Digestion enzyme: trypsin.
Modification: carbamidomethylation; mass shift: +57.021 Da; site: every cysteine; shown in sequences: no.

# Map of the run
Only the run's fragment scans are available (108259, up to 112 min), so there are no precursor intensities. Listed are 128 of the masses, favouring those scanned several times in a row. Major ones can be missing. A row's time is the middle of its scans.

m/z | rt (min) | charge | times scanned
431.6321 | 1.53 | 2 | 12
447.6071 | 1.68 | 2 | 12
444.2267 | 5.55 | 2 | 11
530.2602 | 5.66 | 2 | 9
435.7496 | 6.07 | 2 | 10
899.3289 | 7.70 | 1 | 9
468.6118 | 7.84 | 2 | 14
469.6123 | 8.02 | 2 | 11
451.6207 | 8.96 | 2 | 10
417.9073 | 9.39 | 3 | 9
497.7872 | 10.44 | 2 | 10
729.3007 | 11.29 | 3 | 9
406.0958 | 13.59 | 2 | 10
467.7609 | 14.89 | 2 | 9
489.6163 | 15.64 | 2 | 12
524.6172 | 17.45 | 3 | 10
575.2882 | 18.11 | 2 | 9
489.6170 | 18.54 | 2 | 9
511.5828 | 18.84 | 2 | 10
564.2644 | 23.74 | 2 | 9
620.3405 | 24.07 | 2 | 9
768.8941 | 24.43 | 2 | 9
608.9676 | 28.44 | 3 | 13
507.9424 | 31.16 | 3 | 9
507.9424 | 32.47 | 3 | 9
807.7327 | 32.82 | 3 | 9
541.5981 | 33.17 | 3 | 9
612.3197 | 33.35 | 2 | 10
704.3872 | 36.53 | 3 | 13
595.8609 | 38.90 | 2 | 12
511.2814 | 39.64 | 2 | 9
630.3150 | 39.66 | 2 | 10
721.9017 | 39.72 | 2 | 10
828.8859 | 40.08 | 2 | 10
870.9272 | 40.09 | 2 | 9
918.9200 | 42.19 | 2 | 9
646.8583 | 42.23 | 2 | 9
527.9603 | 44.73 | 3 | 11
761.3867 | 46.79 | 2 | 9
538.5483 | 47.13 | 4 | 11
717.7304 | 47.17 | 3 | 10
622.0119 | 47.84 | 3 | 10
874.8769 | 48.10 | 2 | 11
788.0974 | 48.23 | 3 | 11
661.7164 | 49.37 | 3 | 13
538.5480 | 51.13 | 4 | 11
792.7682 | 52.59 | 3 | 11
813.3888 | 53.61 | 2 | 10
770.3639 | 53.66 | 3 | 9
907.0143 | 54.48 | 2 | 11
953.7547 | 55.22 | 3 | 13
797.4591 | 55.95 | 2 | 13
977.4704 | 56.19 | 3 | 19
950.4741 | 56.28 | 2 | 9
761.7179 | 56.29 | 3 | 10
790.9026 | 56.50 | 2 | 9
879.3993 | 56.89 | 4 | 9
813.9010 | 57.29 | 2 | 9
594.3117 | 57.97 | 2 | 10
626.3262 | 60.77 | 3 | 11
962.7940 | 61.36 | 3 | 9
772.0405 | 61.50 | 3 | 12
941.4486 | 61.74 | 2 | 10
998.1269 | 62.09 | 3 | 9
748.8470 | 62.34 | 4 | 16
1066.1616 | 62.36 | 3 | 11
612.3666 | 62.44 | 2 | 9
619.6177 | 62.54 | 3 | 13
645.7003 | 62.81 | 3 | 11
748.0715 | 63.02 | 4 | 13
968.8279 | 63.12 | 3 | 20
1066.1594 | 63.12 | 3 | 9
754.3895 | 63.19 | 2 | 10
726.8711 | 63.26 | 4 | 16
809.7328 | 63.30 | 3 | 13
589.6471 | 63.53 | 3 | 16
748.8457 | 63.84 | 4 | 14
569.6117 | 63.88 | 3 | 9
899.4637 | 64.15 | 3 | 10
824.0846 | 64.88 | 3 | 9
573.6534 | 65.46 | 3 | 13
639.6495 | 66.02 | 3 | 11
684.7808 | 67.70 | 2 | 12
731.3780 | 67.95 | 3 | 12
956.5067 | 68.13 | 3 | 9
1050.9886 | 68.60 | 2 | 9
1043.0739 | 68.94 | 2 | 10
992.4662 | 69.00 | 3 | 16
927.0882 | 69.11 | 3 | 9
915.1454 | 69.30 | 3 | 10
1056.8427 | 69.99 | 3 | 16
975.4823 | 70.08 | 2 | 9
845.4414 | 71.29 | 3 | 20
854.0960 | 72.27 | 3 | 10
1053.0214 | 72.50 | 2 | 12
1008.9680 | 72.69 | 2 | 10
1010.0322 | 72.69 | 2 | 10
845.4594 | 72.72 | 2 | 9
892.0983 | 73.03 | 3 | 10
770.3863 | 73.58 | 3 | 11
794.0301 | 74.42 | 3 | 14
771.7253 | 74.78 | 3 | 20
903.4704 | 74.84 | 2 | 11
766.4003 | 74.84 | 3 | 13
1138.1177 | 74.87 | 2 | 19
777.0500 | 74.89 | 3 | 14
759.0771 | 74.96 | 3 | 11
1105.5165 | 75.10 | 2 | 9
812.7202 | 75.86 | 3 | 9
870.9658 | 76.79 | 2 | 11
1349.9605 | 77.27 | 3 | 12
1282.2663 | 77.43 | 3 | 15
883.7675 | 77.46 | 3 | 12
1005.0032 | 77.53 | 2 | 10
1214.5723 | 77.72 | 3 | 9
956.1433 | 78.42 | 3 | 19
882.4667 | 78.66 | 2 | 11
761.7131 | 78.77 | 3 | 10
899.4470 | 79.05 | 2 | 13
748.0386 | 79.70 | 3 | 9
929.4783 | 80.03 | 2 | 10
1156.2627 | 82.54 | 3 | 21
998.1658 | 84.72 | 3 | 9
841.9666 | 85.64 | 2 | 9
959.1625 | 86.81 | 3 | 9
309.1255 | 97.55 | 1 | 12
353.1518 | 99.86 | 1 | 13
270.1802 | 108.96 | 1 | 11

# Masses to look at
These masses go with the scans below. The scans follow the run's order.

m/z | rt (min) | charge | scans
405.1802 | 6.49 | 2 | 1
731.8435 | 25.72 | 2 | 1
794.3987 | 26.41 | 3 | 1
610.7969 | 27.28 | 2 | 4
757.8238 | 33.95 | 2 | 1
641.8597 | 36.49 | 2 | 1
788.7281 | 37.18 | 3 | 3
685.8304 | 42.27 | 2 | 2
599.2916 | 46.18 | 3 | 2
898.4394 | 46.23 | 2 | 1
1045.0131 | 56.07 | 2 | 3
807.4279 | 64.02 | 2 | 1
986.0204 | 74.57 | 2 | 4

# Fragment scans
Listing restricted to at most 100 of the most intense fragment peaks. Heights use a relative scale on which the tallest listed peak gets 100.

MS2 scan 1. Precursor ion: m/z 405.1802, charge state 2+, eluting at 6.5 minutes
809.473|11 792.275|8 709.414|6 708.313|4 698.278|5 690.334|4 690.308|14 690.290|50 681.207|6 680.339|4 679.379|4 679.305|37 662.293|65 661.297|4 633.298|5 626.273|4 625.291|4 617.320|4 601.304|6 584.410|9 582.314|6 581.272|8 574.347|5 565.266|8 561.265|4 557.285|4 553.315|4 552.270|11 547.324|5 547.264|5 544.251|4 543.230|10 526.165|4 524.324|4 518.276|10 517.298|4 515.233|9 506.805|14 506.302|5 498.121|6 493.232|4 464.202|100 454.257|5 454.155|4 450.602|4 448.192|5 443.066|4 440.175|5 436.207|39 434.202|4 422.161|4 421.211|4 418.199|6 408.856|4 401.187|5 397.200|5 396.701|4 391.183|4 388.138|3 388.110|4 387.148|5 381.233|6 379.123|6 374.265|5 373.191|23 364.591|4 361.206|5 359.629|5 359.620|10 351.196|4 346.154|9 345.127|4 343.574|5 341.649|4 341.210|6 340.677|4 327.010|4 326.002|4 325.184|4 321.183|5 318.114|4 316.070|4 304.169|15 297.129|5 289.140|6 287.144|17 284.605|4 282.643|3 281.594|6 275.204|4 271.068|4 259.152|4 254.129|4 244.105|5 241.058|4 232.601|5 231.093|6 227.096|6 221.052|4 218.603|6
Peak annotations: nothing assigned
Likeliest peptide: no reliable match

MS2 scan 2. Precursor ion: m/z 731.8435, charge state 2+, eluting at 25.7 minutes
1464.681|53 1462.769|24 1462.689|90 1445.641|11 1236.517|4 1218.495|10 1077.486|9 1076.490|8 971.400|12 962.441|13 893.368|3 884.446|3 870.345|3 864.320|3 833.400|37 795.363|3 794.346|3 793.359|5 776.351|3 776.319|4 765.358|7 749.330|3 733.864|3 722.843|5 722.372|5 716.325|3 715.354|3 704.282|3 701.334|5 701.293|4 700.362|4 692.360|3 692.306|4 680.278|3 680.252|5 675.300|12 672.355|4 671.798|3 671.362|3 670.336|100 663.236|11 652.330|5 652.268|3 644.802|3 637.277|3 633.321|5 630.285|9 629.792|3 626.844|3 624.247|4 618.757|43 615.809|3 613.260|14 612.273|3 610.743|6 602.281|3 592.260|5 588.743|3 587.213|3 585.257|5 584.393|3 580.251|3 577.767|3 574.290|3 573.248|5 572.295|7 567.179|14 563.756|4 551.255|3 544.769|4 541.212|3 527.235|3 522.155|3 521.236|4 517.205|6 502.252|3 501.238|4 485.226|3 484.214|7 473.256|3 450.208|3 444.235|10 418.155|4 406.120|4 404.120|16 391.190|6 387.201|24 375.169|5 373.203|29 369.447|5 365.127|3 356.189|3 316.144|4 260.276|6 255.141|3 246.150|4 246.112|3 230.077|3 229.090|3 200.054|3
Peak annotations: 373.203 is y3+ +PEK; 444.235 is y4+ +A; 670.336 is y6+ +PE; 833.400 is y7+ +Y; 962.441 is y8+ +E; 1076.490 is y9+ +N; 1236.517 is y10+ +C; 618.757 is y10++; 675.300 is y11++ +L; 387.201 is b3+ +LLC; 501.238 is b4+ +N; 630.285 is b5+ +E; 793.359 is b6+ +Y; 652.330 is y6-H2O+; 1218.495 is y10-H2O+; 484.214 is b4-NH3+; 612.273 is b5-H2O+; 613.260 is b5-NH3+; 776.319 is b6-NH3+; 765.358 is a6+; 722.843 is p-H2O++; 404.120 is int CNE; 517.205 is int LCNE; 567.179 is int CNEY; 1077.486 is y9+ iso1
Likeliest peptide: LLCNEYPEAPEK (very high)

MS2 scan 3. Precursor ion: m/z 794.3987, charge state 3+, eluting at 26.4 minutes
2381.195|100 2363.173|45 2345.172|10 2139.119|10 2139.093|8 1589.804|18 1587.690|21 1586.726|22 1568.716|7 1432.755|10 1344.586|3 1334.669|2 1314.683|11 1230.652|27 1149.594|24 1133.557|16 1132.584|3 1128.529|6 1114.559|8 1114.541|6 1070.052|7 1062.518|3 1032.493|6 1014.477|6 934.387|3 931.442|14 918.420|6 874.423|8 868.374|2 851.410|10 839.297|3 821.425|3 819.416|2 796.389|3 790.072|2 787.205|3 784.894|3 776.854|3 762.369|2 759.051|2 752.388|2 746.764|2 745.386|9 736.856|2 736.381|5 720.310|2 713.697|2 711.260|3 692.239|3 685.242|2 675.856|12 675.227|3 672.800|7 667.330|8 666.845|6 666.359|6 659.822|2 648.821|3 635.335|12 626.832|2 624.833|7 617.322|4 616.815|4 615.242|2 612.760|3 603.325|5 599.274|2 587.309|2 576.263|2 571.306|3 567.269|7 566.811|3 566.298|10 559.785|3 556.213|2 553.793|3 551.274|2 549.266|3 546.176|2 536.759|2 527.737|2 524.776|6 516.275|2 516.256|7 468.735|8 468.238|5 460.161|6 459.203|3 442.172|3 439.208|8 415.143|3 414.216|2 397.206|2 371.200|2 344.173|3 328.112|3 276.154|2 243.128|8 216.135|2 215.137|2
Peak annotations: 371.200 is y3+ +HSK; 745.386 is y7+; 874.423 is y8+ +E; 931.442 is y9+ +G; 1032.493 is y10+ +T; 1133.557 is y11+ +T; 567.269 is y11++; 616.815 is y12++ +V; 667.330 is y13++ +T; 2139.093 is y20+; 1070.052 is y20++; 821.425 is b7+; 468.238 is b8++ +N; 524.776 is b9++ +L; 1149.594 is b10+ +T; 624.833 is b11++ +V; 216.135 is y2-H2O+; 1014.477 is y10-H2O+; 516.275 is b9-NH3++; 1132.584 is b10-NH3+; 566.298 is b10-H2O++; 1230.652 is b11-H2O+; 666.359 is b12-H2O++; 666.845 is b12-NH3++; 1432.755 is b13-H2O+; 2381.195 is p+; 617.322 is y12++ iso1
Likeliest peptide: QNPDRPINLTVTTGESSSLHSK (very high)

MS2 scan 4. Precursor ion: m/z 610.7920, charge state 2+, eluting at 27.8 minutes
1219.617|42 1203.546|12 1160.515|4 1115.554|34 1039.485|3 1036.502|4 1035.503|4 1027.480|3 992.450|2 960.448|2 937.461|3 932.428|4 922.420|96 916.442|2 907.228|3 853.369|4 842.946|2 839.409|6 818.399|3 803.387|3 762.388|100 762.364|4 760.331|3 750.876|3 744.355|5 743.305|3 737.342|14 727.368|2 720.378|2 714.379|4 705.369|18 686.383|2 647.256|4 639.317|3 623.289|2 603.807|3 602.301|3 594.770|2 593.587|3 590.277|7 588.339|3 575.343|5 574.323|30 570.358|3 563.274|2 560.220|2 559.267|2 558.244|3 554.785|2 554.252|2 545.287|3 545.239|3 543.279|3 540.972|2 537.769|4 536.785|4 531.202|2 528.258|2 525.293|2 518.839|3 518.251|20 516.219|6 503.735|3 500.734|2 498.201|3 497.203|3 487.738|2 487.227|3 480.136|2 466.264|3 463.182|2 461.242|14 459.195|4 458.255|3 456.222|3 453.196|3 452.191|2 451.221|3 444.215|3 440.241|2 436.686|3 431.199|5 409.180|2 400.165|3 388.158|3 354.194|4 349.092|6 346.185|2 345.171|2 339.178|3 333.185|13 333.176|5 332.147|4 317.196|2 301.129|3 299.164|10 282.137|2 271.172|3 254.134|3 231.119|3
Peak annotations: 333.185 is y3+ +GTR; 461.242 is y4+ +Q; 574.323 is y5+ +I; 705.369 is y6+ +M; 762.388 is y7+ +G; 922.420 is y8+ +C; 1035.503 is y9+ +I; 518.251 is y9++; 299.164 is b3+ +ANI; 459.195 is b4+ +C; 516.219 is b5+ +G; 647.256 is b6+ +M; 760.331 is b7+ +I; 444.215 is y4-NH3+; 453.196 is y8-NH3++; 282.137 is b3-NH3+; 498.201 is b5-H2O+; 743.305 is b7-NH3+; 271.172 is a3+; 1036.502 is y9+ iso1
Likeliest peptide: ANICGMIQGTR (very high)

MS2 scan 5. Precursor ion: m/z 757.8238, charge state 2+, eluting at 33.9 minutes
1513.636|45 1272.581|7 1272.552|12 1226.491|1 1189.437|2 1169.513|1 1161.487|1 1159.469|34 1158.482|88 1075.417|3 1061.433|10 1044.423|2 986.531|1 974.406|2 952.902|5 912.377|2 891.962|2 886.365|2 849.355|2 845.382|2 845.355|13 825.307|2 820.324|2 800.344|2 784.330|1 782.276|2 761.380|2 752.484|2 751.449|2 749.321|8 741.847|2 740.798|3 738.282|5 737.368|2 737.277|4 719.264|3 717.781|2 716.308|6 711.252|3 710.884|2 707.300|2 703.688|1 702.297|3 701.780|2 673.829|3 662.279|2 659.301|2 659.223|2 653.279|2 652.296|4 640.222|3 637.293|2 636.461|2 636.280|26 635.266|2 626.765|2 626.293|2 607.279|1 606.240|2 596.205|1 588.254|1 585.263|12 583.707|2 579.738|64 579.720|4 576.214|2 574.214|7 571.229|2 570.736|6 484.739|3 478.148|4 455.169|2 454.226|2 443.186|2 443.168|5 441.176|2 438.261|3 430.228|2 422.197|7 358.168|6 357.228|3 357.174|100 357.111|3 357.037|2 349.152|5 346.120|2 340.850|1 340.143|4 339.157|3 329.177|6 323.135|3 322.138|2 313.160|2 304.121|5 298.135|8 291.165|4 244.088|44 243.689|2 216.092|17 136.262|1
Peak annotations: 291.165 is y3+ +SGK; 422.197 is y4+ +M; 585.263 is y5+ +Y; 716.308 is y6+ +M; 845.355 is y7+ +E; 974.406 is y8+ +E; 1061.433 is y9+ +S; 1158.482 is y10+ +P; 579.738 is y10++; 636.280 is y11++ +L; 244.088 is b2+ +NE; 357.174 is b3+ +L; 454.226 is b4+ +P; 570.736 is y10-H2O++; 571.229 is y10-NH3++; 339.157 is b3-H2O+; 340.143 is b3-NH3+; 652.296 is b6-H2O+; 653.279 is b6-NH3+; 912.377 is b8-H2O+; 1075.417 is b9-H2O+; 329.177 is a3+; 749.321 is p-NH3++; 346.120 is int SEE; 574.214 is int PSEEM; 737.277 is int PSEEMY
Likeliest peptide: NELPSEEMYMSGK (very high)

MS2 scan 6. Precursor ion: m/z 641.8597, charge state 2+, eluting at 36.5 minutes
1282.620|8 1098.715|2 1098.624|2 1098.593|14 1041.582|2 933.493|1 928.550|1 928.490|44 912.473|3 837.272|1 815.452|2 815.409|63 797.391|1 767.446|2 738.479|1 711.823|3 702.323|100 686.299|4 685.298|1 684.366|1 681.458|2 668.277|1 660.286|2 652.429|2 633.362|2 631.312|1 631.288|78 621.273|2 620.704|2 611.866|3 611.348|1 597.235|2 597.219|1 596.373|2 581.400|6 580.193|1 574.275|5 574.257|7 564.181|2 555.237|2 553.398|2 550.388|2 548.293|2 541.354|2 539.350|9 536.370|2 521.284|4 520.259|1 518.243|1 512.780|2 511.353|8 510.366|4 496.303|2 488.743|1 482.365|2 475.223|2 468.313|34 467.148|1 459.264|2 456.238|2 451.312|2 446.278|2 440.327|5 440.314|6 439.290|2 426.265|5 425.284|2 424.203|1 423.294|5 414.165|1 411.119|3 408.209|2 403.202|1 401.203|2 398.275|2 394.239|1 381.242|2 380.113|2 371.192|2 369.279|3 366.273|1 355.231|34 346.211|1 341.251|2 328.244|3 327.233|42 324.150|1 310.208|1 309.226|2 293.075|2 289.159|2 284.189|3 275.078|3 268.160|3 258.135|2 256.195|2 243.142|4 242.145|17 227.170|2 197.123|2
Peak annotations: 289.159 is y2+ +NR; 403.202 is y3+ +N; 574.275 is y5+ +GN; 631.288 is y6+ +G; 702.323 is y7+ +A; 815.409 is y8+ +L; 408.209 is y8++; 928.490 is y9+ +I; 1041.582 is y10+ +I; 521.284 is y10++; 1098.593 is y11+ +G; 242.145 is b3+ +AIG; 355.231 is b4+ +I; 468.313 is b5+ +I; 581.400 is b6+ +L; 652.429 is b7+ +A; 685.298 is y7-NH3+; 456.238 is y9-NH3++; 512.780 is y10-NH3++; 633.362 is p-NH3++
Likeliest peptide: AIGIILAGGNNNR (very high)

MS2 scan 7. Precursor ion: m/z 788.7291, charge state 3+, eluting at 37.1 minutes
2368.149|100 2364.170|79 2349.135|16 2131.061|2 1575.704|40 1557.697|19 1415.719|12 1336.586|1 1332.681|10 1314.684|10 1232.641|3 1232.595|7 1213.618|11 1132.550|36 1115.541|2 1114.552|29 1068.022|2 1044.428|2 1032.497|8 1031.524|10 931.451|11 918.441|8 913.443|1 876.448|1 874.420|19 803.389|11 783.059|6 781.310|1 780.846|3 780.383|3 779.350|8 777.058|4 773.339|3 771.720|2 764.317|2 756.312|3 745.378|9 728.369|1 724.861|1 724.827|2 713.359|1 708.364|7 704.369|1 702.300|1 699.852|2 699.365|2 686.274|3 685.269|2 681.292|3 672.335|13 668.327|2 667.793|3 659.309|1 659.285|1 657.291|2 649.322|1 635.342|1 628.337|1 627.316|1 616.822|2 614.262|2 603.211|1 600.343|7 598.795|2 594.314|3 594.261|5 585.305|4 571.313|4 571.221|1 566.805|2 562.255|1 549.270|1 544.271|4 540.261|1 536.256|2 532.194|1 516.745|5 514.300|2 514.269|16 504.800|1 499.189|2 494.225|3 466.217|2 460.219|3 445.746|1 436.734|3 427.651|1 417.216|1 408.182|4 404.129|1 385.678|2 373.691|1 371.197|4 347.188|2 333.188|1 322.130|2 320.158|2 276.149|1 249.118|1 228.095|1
Relative to scan 3, the neutral mass is about 17.01 Da lighter. Shared peaks include that scan's y3+, y7+, y8+, y9+ and y10+.
Peak annotations: 371.197 is y3+ +HSK; 571.313 is y5+ +SL; 745.378 is y7+ +SS; 874.420 is y8+ +E; 931.451 is y9+ +G; 466.217 is y9++; 1032.497 is y10+ +T; 516.745 is y10++; 1232.595 is y12+ +VT; 594.261 is b5+; 918.441 is b8+ +PIN; 1031.524 is b9+ +L; 1132.550 is b10+ +T; 1332.681 is b12+ +VT; 2131.061 is b20+; 728.369 is y7-NH3+; 913.443 is y9-H2O+; 1114.552 is b10-H2O+; 1115.541 is b10-NH3+; 1213.618 is b11-H2O+; 1314.684 is b12-H2O+; 1415.719 is b13-H2O+; 708.364 is b13-H2O++; 783.059 is p-NH3+++; 2364.170 is p+
Likeliest peptide: (pyro)-QNPDRPINLTVTTGESSSLHSK (very high)
Probable co-eluting peptide: QLGCGWAMSAPGNAR, charge 2, m/z 788.36; its peaks: 417.216 is y4+; 514.269 is y5+; 585.305 is y6+; 672.335 is y7+; 702.300 is b6+; 773.339 is b7+

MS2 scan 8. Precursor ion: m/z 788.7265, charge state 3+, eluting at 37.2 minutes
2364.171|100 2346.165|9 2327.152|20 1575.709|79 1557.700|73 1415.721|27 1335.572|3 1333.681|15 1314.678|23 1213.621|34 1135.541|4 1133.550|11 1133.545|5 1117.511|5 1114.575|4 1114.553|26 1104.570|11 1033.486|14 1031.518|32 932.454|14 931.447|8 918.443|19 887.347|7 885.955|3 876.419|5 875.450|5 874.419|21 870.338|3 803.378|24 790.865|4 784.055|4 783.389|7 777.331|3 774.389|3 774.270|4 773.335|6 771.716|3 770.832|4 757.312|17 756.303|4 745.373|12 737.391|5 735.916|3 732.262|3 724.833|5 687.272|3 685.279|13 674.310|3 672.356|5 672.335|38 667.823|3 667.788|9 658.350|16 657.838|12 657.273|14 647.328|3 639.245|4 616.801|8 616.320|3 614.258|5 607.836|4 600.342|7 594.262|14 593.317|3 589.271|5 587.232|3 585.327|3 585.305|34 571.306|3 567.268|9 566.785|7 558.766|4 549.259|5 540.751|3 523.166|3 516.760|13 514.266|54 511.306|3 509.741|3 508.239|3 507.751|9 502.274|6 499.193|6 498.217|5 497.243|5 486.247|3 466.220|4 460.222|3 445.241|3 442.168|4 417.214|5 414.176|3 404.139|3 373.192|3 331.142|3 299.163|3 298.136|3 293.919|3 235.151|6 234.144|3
The same precursor as scan 7 and at about the same time. Shared peaks include that scan's b5+, b8+, b9+, y5+, y7+, y8+, y9+ and y9++.
Peak annotations: 234.144 is y2+ +SK; 571.306 is y5+ +SLH; 658.350 is y6+ +S; 745.373 is y7+ +S; 373.192 is y7++; 874.419 is y8+ +E; 931.447 is y9+ +G; 466.220 is y9++; 516.760 is y10++ +T; 1133.545 is y11+ +T; 567.268 is y11++; 616.801 is y12++ +V; 1333.681 is y13+ +T; 885.955 is y17++; 594.262 is b5+; 918.443 is b8+ +PIN; 1031.518 is b9+ +L; 566.785 is b10++ +T; 616.320 is b11++ +V; 508.239 is y10-NH3++; 558.766 is y11-NH3++; 507.751 is b9-NH3++; 1114.553 is b10-H2O+; 1213.621 is b11-H2O+; 1314.678 is b12-H2O+; 657.838 is b12-H2O++; 1415.721 is b13-H2O+; 932.454 is b18-NH3++; 2364.171 is p+
Likeliest peptide: (pyro)-QNPDRPINLTVTTGESSSLHSK (very high)
Probable co-eluting peptide: QLGCGWAMSAPGNAR, charge 2, m/z 788.36; its peaks: 417.214 is y4+; 514.266 is y5+; 585.305 is y6+; 672.335 is y7+; 773.335 is b7+; 803.378 is y8+; 1117.511 is y11+

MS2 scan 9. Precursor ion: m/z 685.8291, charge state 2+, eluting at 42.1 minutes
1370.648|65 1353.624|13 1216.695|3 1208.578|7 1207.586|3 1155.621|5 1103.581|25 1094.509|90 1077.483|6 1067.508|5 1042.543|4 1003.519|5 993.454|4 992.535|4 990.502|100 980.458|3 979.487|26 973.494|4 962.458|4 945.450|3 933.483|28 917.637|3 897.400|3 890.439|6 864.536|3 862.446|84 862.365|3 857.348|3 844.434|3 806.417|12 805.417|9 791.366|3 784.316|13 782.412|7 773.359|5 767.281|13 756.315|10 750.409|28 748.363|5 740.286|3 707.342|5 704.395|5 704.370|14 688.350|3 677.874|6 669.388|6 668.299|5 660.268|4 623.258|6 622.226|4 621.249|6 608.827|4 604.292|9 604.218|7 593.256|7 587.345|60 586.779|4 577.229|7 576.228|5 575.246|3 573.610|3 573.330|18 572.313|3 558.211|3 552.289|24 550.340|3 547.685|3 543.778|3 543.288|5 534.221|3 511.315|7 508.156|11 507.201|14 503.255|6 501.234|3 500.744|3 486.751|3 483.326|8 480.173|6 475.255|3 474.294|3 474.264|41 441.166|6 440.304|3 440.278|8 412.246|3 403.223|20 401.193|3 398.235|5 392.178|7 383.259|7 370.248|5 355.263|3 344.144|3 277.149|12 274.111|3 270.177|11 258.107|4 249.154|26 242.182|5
Peak annotations: 403.223 is y3+ +VER; 474.264 is y4+ +A; 587.345 is y5+ +L; 750.409 is y6+ +Y; 979.487 is y8+ +DN; 1094.509 is y9+ +D; 1207.586 is y10+ +L; 604.292 is y10++; 277.149 is b2+ +YL; 392.178 is b3+ +D; 507.201 is b4+ +D; 621.249 is b5+ +N; 784.316 is b6+ +Y; 897.400 is b7+ +L; 1067.508 is b9+ +AV; 962.458 is y8-NH3+; 1077.483 is y9-NH3+; 604.218 is b5-NH3+; 767.281 is b6-NH3+; 249.154 is a2+; 593.256 is a5+; 756.315 is a6+; 1370.648 is p+; 344.144 is int LDD
Likeliest peptide: YLDDNYLAVER (very high)

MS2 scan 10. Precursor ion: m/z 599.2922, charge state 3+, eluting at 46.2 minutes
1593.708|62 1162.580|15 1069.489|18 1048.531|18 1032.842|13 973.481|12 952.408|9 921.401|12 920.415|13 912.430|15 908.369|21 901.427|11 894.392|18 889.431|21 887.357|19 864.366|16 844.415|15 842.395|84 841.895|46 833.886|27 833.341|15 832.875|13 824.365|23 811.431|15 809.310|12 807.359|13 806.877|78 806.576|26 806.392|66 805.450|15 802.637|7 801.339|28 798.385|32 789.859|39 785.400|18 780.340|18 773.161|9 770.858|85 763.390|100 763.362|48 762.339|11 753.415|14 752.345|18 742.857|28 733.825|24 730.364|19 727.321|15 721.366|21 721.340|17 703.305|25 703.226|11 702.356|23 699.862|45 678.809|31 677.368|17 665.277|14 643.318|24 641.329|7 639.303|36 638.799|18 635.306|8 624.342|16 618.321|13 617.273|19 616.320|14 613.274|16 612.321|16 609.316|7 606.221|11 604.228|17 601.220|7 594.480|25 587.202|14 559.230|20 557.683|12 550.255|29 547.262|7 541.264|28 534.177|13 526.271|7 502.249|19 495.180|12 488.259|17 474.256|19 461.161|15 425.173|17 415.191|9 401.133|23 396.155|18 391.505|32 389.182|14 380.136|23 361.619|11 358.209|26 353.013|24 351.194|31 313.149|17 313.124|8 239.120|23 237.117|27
Peak annotations: 488.259 is y4+; 616.320 is y5+ +Q; 763.390 is y6+ +F; 638.799 is y11++; 770.858 is y13++ +TY; 806.392 is y14++ +A; 841.895 is y15++ +A; 635.306 is b6+; 920.415 is b9+ +NGN; 973.481 is y8-NH3+; 762.339 is y13-NH3++; 842.395 is y15++ iso1
Likeliest peptide: IAATYDNGNIFQHFGK (very high)

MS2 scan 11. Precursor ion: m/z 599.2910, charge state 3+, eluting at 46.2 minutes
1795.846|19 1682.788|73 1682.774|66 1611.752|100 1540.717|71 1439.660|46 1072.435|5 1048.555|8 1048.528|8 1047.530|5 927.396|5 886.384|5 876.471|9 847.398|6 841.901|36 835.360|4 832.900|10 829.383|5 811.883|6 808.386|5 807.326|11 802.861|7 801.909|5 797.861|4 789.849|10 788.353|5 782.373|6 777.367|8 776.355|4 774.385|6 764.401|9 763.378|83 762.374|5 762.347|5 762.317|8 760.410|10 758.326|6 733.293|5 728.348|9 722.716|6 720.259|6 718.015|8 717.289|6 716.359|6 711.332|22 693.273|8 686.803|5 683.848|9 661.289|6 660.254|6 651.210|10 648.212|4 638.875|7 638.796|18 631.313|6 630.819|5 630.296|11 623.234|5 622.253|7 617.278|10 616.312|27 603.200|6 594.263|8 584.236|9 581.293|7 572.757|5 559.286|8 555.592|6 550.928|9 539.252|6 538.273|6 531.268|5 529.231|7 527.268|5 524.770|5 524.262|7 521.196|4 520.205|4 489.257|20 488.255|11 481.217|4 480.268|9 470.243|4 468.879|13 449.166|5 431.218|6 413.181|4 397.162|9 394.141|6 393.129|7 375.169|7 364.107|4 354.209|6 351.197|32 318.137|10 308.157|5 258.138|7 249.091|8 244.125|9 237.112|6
Same precursor as scan 10 and at about the same time. Recurring here: that scan's y4+, y5+, y6+, y11++ and y15++.
Peak annotations: 351.197 is y3+ +FGK; 488.255 is y4+ +H; 616.312 is y5+ +Q; 763.378 is y6+ +F; 876.471 is y7+ +I; 1047.530 is y9+ +GN; 524.262 is y9++; 581.293 is y10++ +N; 638.796 is y11++ +D; 1439.660 is y12+ +Y; 1540.717 is y13+ +T; 1611.752 is y14+ +A; 1682.788 is y15+ +A; 841.901 is y15++; 630.296 is y11-NH3++; 711.332 is y12-H2O++; 762.347 is y13-NH3++; 797.861 is y14-NH3++; 832.900 is y15-H2O++; 617.278 is b6-H2O+; 788.353 is b8-H2O+
Likeliest peptide: IAATYDNGNIFQHFGK (very high)

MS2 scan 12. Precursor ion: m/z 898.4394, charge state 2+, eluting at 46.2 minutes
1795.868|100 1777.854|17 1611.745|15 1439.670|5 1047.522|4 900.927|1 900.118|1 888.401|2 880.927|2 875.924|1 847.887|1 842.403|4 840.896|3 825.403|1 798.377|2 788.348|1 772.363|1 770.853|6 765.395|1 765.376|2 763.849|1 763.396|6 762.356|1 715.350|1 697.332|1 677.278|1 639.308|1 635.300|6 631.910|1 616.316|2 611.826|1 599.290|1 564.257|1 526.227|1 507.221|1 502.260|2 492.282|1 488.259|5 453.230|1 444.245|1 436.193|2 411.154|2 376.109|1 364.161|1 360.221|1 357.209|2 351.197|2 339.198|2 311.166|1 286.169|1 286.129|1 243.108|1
Same neutral mass as scan 10, in a different charge state and at about the same time. Recurring here: that scan's b6+, y4+, y5+, y6+ and y13++.
Peak annotations: 351.197 is y3+ +FGK; 488.259 is y4+ +H; 616.316 is y5+ +Q; 763.396 is y6+ +F; 1047.522 is y9+ +GNI; 1439.670 is y12+ +YDN; 770.853 is y13++ +T; 1611.745 is y14+ +A; 357.209 is b4+; 635.300 is b6+ +YD; 825.403 is b15++; 599.290 is y5-NH3+; 762.356 is y13-NH3++; 339.198 is b4-H2O+; 502.260 is b5-H2O+; 788.348 is b8-H2O+; 1795.868 is p+
Likeliest peptide: IAATYDNGNIFQHFGK (very high)

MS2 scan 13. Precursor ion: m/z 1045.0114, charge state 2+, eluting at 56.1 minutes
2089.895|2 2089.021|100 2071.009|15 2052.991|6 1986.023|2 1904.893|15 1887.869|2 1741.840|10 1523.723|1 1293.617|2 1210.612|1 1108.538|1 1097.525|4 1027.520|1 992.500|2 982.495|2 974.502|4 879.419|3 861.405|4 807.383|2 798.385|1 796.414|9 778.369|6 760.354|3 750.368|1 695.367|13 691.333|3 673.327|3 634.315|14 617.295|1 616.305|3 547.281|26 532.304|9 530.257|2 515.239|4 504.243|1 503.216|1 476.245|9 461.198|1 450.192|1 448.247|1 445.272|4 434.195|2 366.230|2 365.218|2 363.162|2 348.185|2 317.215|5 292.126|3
Peak annotations: 317.215 is y3+ +GIK; 445.272 is y4+ +Q; 532.304 is y5+ +S; 695.367 is y6+ +Y; 796.414 is y7+ +T; 982.495 is y8+ +W; 1097.525 is y9+ +D; 1210.612 is y10+ +I; 807.383 is y15++; 1741.840 is y16+ +Q; 1904.893 is y17+ +Y; 348.185 is b3+ +AIY; 476.245 is b4+ +Q; 547.281 is b5+ +A; 634.315 is b6+ +S; 691.333 is b7+ +G; 778.369 is b8+ +S; 879.419 is b9+ +T; 992.500 is b10+ +I; 1293.617 is b12+ +DW; 798.385 is y15-H2O++; 1887.869 is y17-NH3+; 530.257 is b5-NH3+; 616.305 is b6-H2O+; 617.295 is b6-NH3+; 673.327 is b7-H2O+; 760.354 is b8-H2O+; 861.405 is b9-H2O+; 974.502 is b10-H2O+; 750.368 is a8+; 2089.021 is p+; 292.126 is int YQ; 363.162 is int YQA; 450.192 is int YQAS
Likeliest peptide: AIYQASGSTIDWTYSQGIK (very high)

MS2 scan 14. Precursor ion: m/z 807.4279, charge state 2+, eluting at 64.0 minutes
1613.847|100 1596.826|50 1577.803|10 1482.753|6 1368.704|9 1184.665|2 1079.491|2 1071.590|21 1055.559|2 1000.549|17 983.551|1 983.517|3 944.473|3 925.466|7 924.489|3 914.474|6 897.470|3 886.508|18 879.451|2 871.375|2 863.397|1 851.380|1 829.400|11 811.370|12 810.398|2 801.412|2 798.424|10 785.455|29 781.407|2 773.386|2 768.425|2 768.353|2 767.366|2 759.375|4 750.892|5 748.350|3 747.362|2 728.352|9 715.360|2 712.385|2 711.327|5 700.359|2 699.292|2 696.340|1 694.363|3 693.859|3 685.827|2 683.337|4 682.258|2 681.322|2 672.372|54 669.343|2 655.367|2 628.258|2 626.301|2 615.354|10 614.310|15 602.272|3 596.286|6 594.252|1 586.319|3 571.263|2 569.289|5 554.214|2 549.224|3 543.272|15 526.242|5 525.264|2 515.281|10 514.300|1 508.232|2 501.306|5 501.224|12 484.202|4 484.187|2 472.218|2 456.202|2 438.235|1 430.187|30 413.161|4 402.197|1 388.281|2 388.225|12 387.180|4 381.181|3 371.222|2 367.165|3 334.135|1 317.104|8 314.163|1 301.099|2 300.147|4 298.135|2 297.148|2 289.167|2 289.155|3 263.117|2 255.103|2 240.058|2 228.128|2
Peak annotations: 289.167 is y2+ +NR; 388.225 is y3+ +V; 501.306 is y4+ +L; 615.354 is y5+ +N; 672.372 is y6+ +G; 785.455 is y7+ +L; 886.508 is y8+ +T; 1000.549 is y9+ +N; 1071.590 is y10+ +A; 1184.665 is y11+ +L; 693.859 is y13++ +SD; 750.892 is y14++ +N; 430.187 is b4+; 543.272 is b5+ +L; 614.310 is b6+ +A; 728.352 is b7+ +N; 829.400 is b8+ +T; 768.425 is y7-NH3+; 983.517 is y9-NH3+; 1368.704 is y13-H2O+; 1482.753 is y14-H2O+; 297.148 is b3-H2O+; 298.135 is b3-NH3+; 413.161 is b4-NH3+; 525.264 is b5-H2O+; 526.242 is b5-NH3+; 711.327 is b7-NH3+; 924.489 is b9-H2O+; 925.466 is b9-NH3+; 402.197 is a4+; 515.281 is a5+; 586.319 is a6+; 700.359 is a7+; 798.424 is p-H2O++; 1613.847 is p+; 317.104 is int NSD; 694.363 is y13++ iso1
Likeliest peptide: LNSDLANTLGNLVNR (very high)

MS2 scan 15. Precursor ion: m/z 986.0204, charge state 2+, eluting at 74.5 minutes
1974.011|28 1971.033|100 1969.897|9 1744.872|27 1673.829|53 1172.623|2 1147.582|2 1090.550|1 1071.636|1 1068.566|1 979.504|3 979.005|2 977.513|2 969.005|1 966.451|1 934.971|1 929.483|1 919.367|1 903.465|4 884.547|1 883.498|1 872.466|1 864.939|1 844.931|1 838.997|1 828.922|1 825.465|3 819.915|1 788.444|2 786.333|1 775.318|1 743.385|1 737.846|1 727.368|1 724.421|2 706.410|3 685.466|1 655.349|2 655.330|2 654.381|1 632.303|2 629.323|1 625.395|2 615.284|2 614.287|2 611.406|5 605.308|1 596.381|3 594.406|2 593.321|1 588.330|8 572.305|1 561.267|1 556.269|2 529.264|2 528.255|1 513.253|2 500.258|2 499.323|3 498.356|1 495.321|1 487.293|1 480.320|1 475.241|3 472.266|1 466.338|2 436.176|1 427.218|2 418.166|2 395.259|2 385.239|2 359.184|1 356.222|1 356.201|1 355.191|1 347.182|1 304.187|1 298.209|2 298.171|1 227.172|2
Peak annotations: 475.241 is y4+; 588.330 is y5+ +L; 788.444 is y7+ +TV; 903.465 is y8+ +D; 1673.829 is y15+; 1744.872 is y16+ +A; 929.483 is y17++ +L; 227.172 is b2+ +LL; 298.209 is b3+ +A; 395.259 is b4+ +P; 724.421 is b7+ +VTE; 825.465 is b8+ +T; 1068.566 is b10+ +GW; 828.922 is y15-NH3++; 706.410 is b7-H2O+; 977.513 is p-NH3++; 1971.033 is p+; 298.171 is int PVT; 427.218 is int PVTE
Likeliest peptide: LLAPVTETGWDTVLQEAK (very high)

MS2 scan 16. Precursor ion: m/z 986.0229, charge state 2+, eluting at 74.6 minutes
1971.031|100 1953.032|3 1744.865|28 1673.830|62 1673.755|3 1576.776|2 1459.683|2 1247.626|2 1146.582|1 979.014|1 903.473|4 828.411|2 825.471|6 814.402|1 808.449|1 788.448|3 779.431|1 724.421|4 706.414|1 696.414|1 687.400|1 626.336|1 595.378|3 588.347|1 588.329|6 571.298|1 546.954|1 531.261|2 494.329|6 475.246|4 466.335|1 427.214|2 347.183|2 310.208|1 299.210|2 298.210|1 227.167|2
The same precursor as scan 15 and at about the same time. Recurring here: scan 15's b7+, b8+, y4+, y5+, y7+, y8+, y15+ and y16+.
Peak annotations: 475.246 is y4+; 588.329 is y5+ +L; 687.400 is y6+ +V; 788.448 is y7+ +T; 903.473 is y8+ +D; 1146.582 is y10+ +GW; 1247.626 is y11+ +T; 1576.776 is y14+ +VTE; 1673.830 is y15+ +P; 1744.865 is y16+ +A; 298.210 is b3+ +LLA; 494.329 is b5+ +PV; 595.378 is b6+ +T; 724.421 is b7+ +E; 825.471 is b8+ +T; 828.411 is y15-H2O++; 706.414 is b7-H2O+; 466.335 is a5+; 1971.031 is p+; 427.214 is int PVTE
Likeliest peptide: LLAPVTETGWDTVLQEAK (very high)

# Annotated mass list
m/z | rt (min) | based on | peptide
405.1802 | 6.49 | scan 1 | unlabelled
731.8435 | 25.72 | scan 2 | LLCNEYPEAPEK
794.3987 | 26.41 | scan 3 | QNPDRPINLTVTTGESSSLHSK
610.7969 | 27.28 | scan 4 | ANICGMIQGTR
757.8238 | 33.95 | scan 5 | NELPSEEMYMSGK
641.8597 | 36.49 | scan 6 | AIGIILAGGNNNR
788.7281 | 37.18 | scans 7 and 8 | (pyro)-QNPDRPINLTVTTGESSSLHSK
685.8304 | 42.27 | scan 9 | YLDDNYLAVER
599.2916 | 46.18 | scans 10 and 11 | IAATYDNGNIFQHFGK
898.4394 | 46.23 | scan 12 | IAATYDNGNIFQHFGK
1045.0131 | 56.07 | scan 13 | AIYQASGSTIDWTYSQGIK
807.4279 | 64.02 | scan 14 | LNSDLANTLGNLVNR
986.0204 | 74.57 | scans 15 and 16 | LLAPVTETGWDTVLQEAK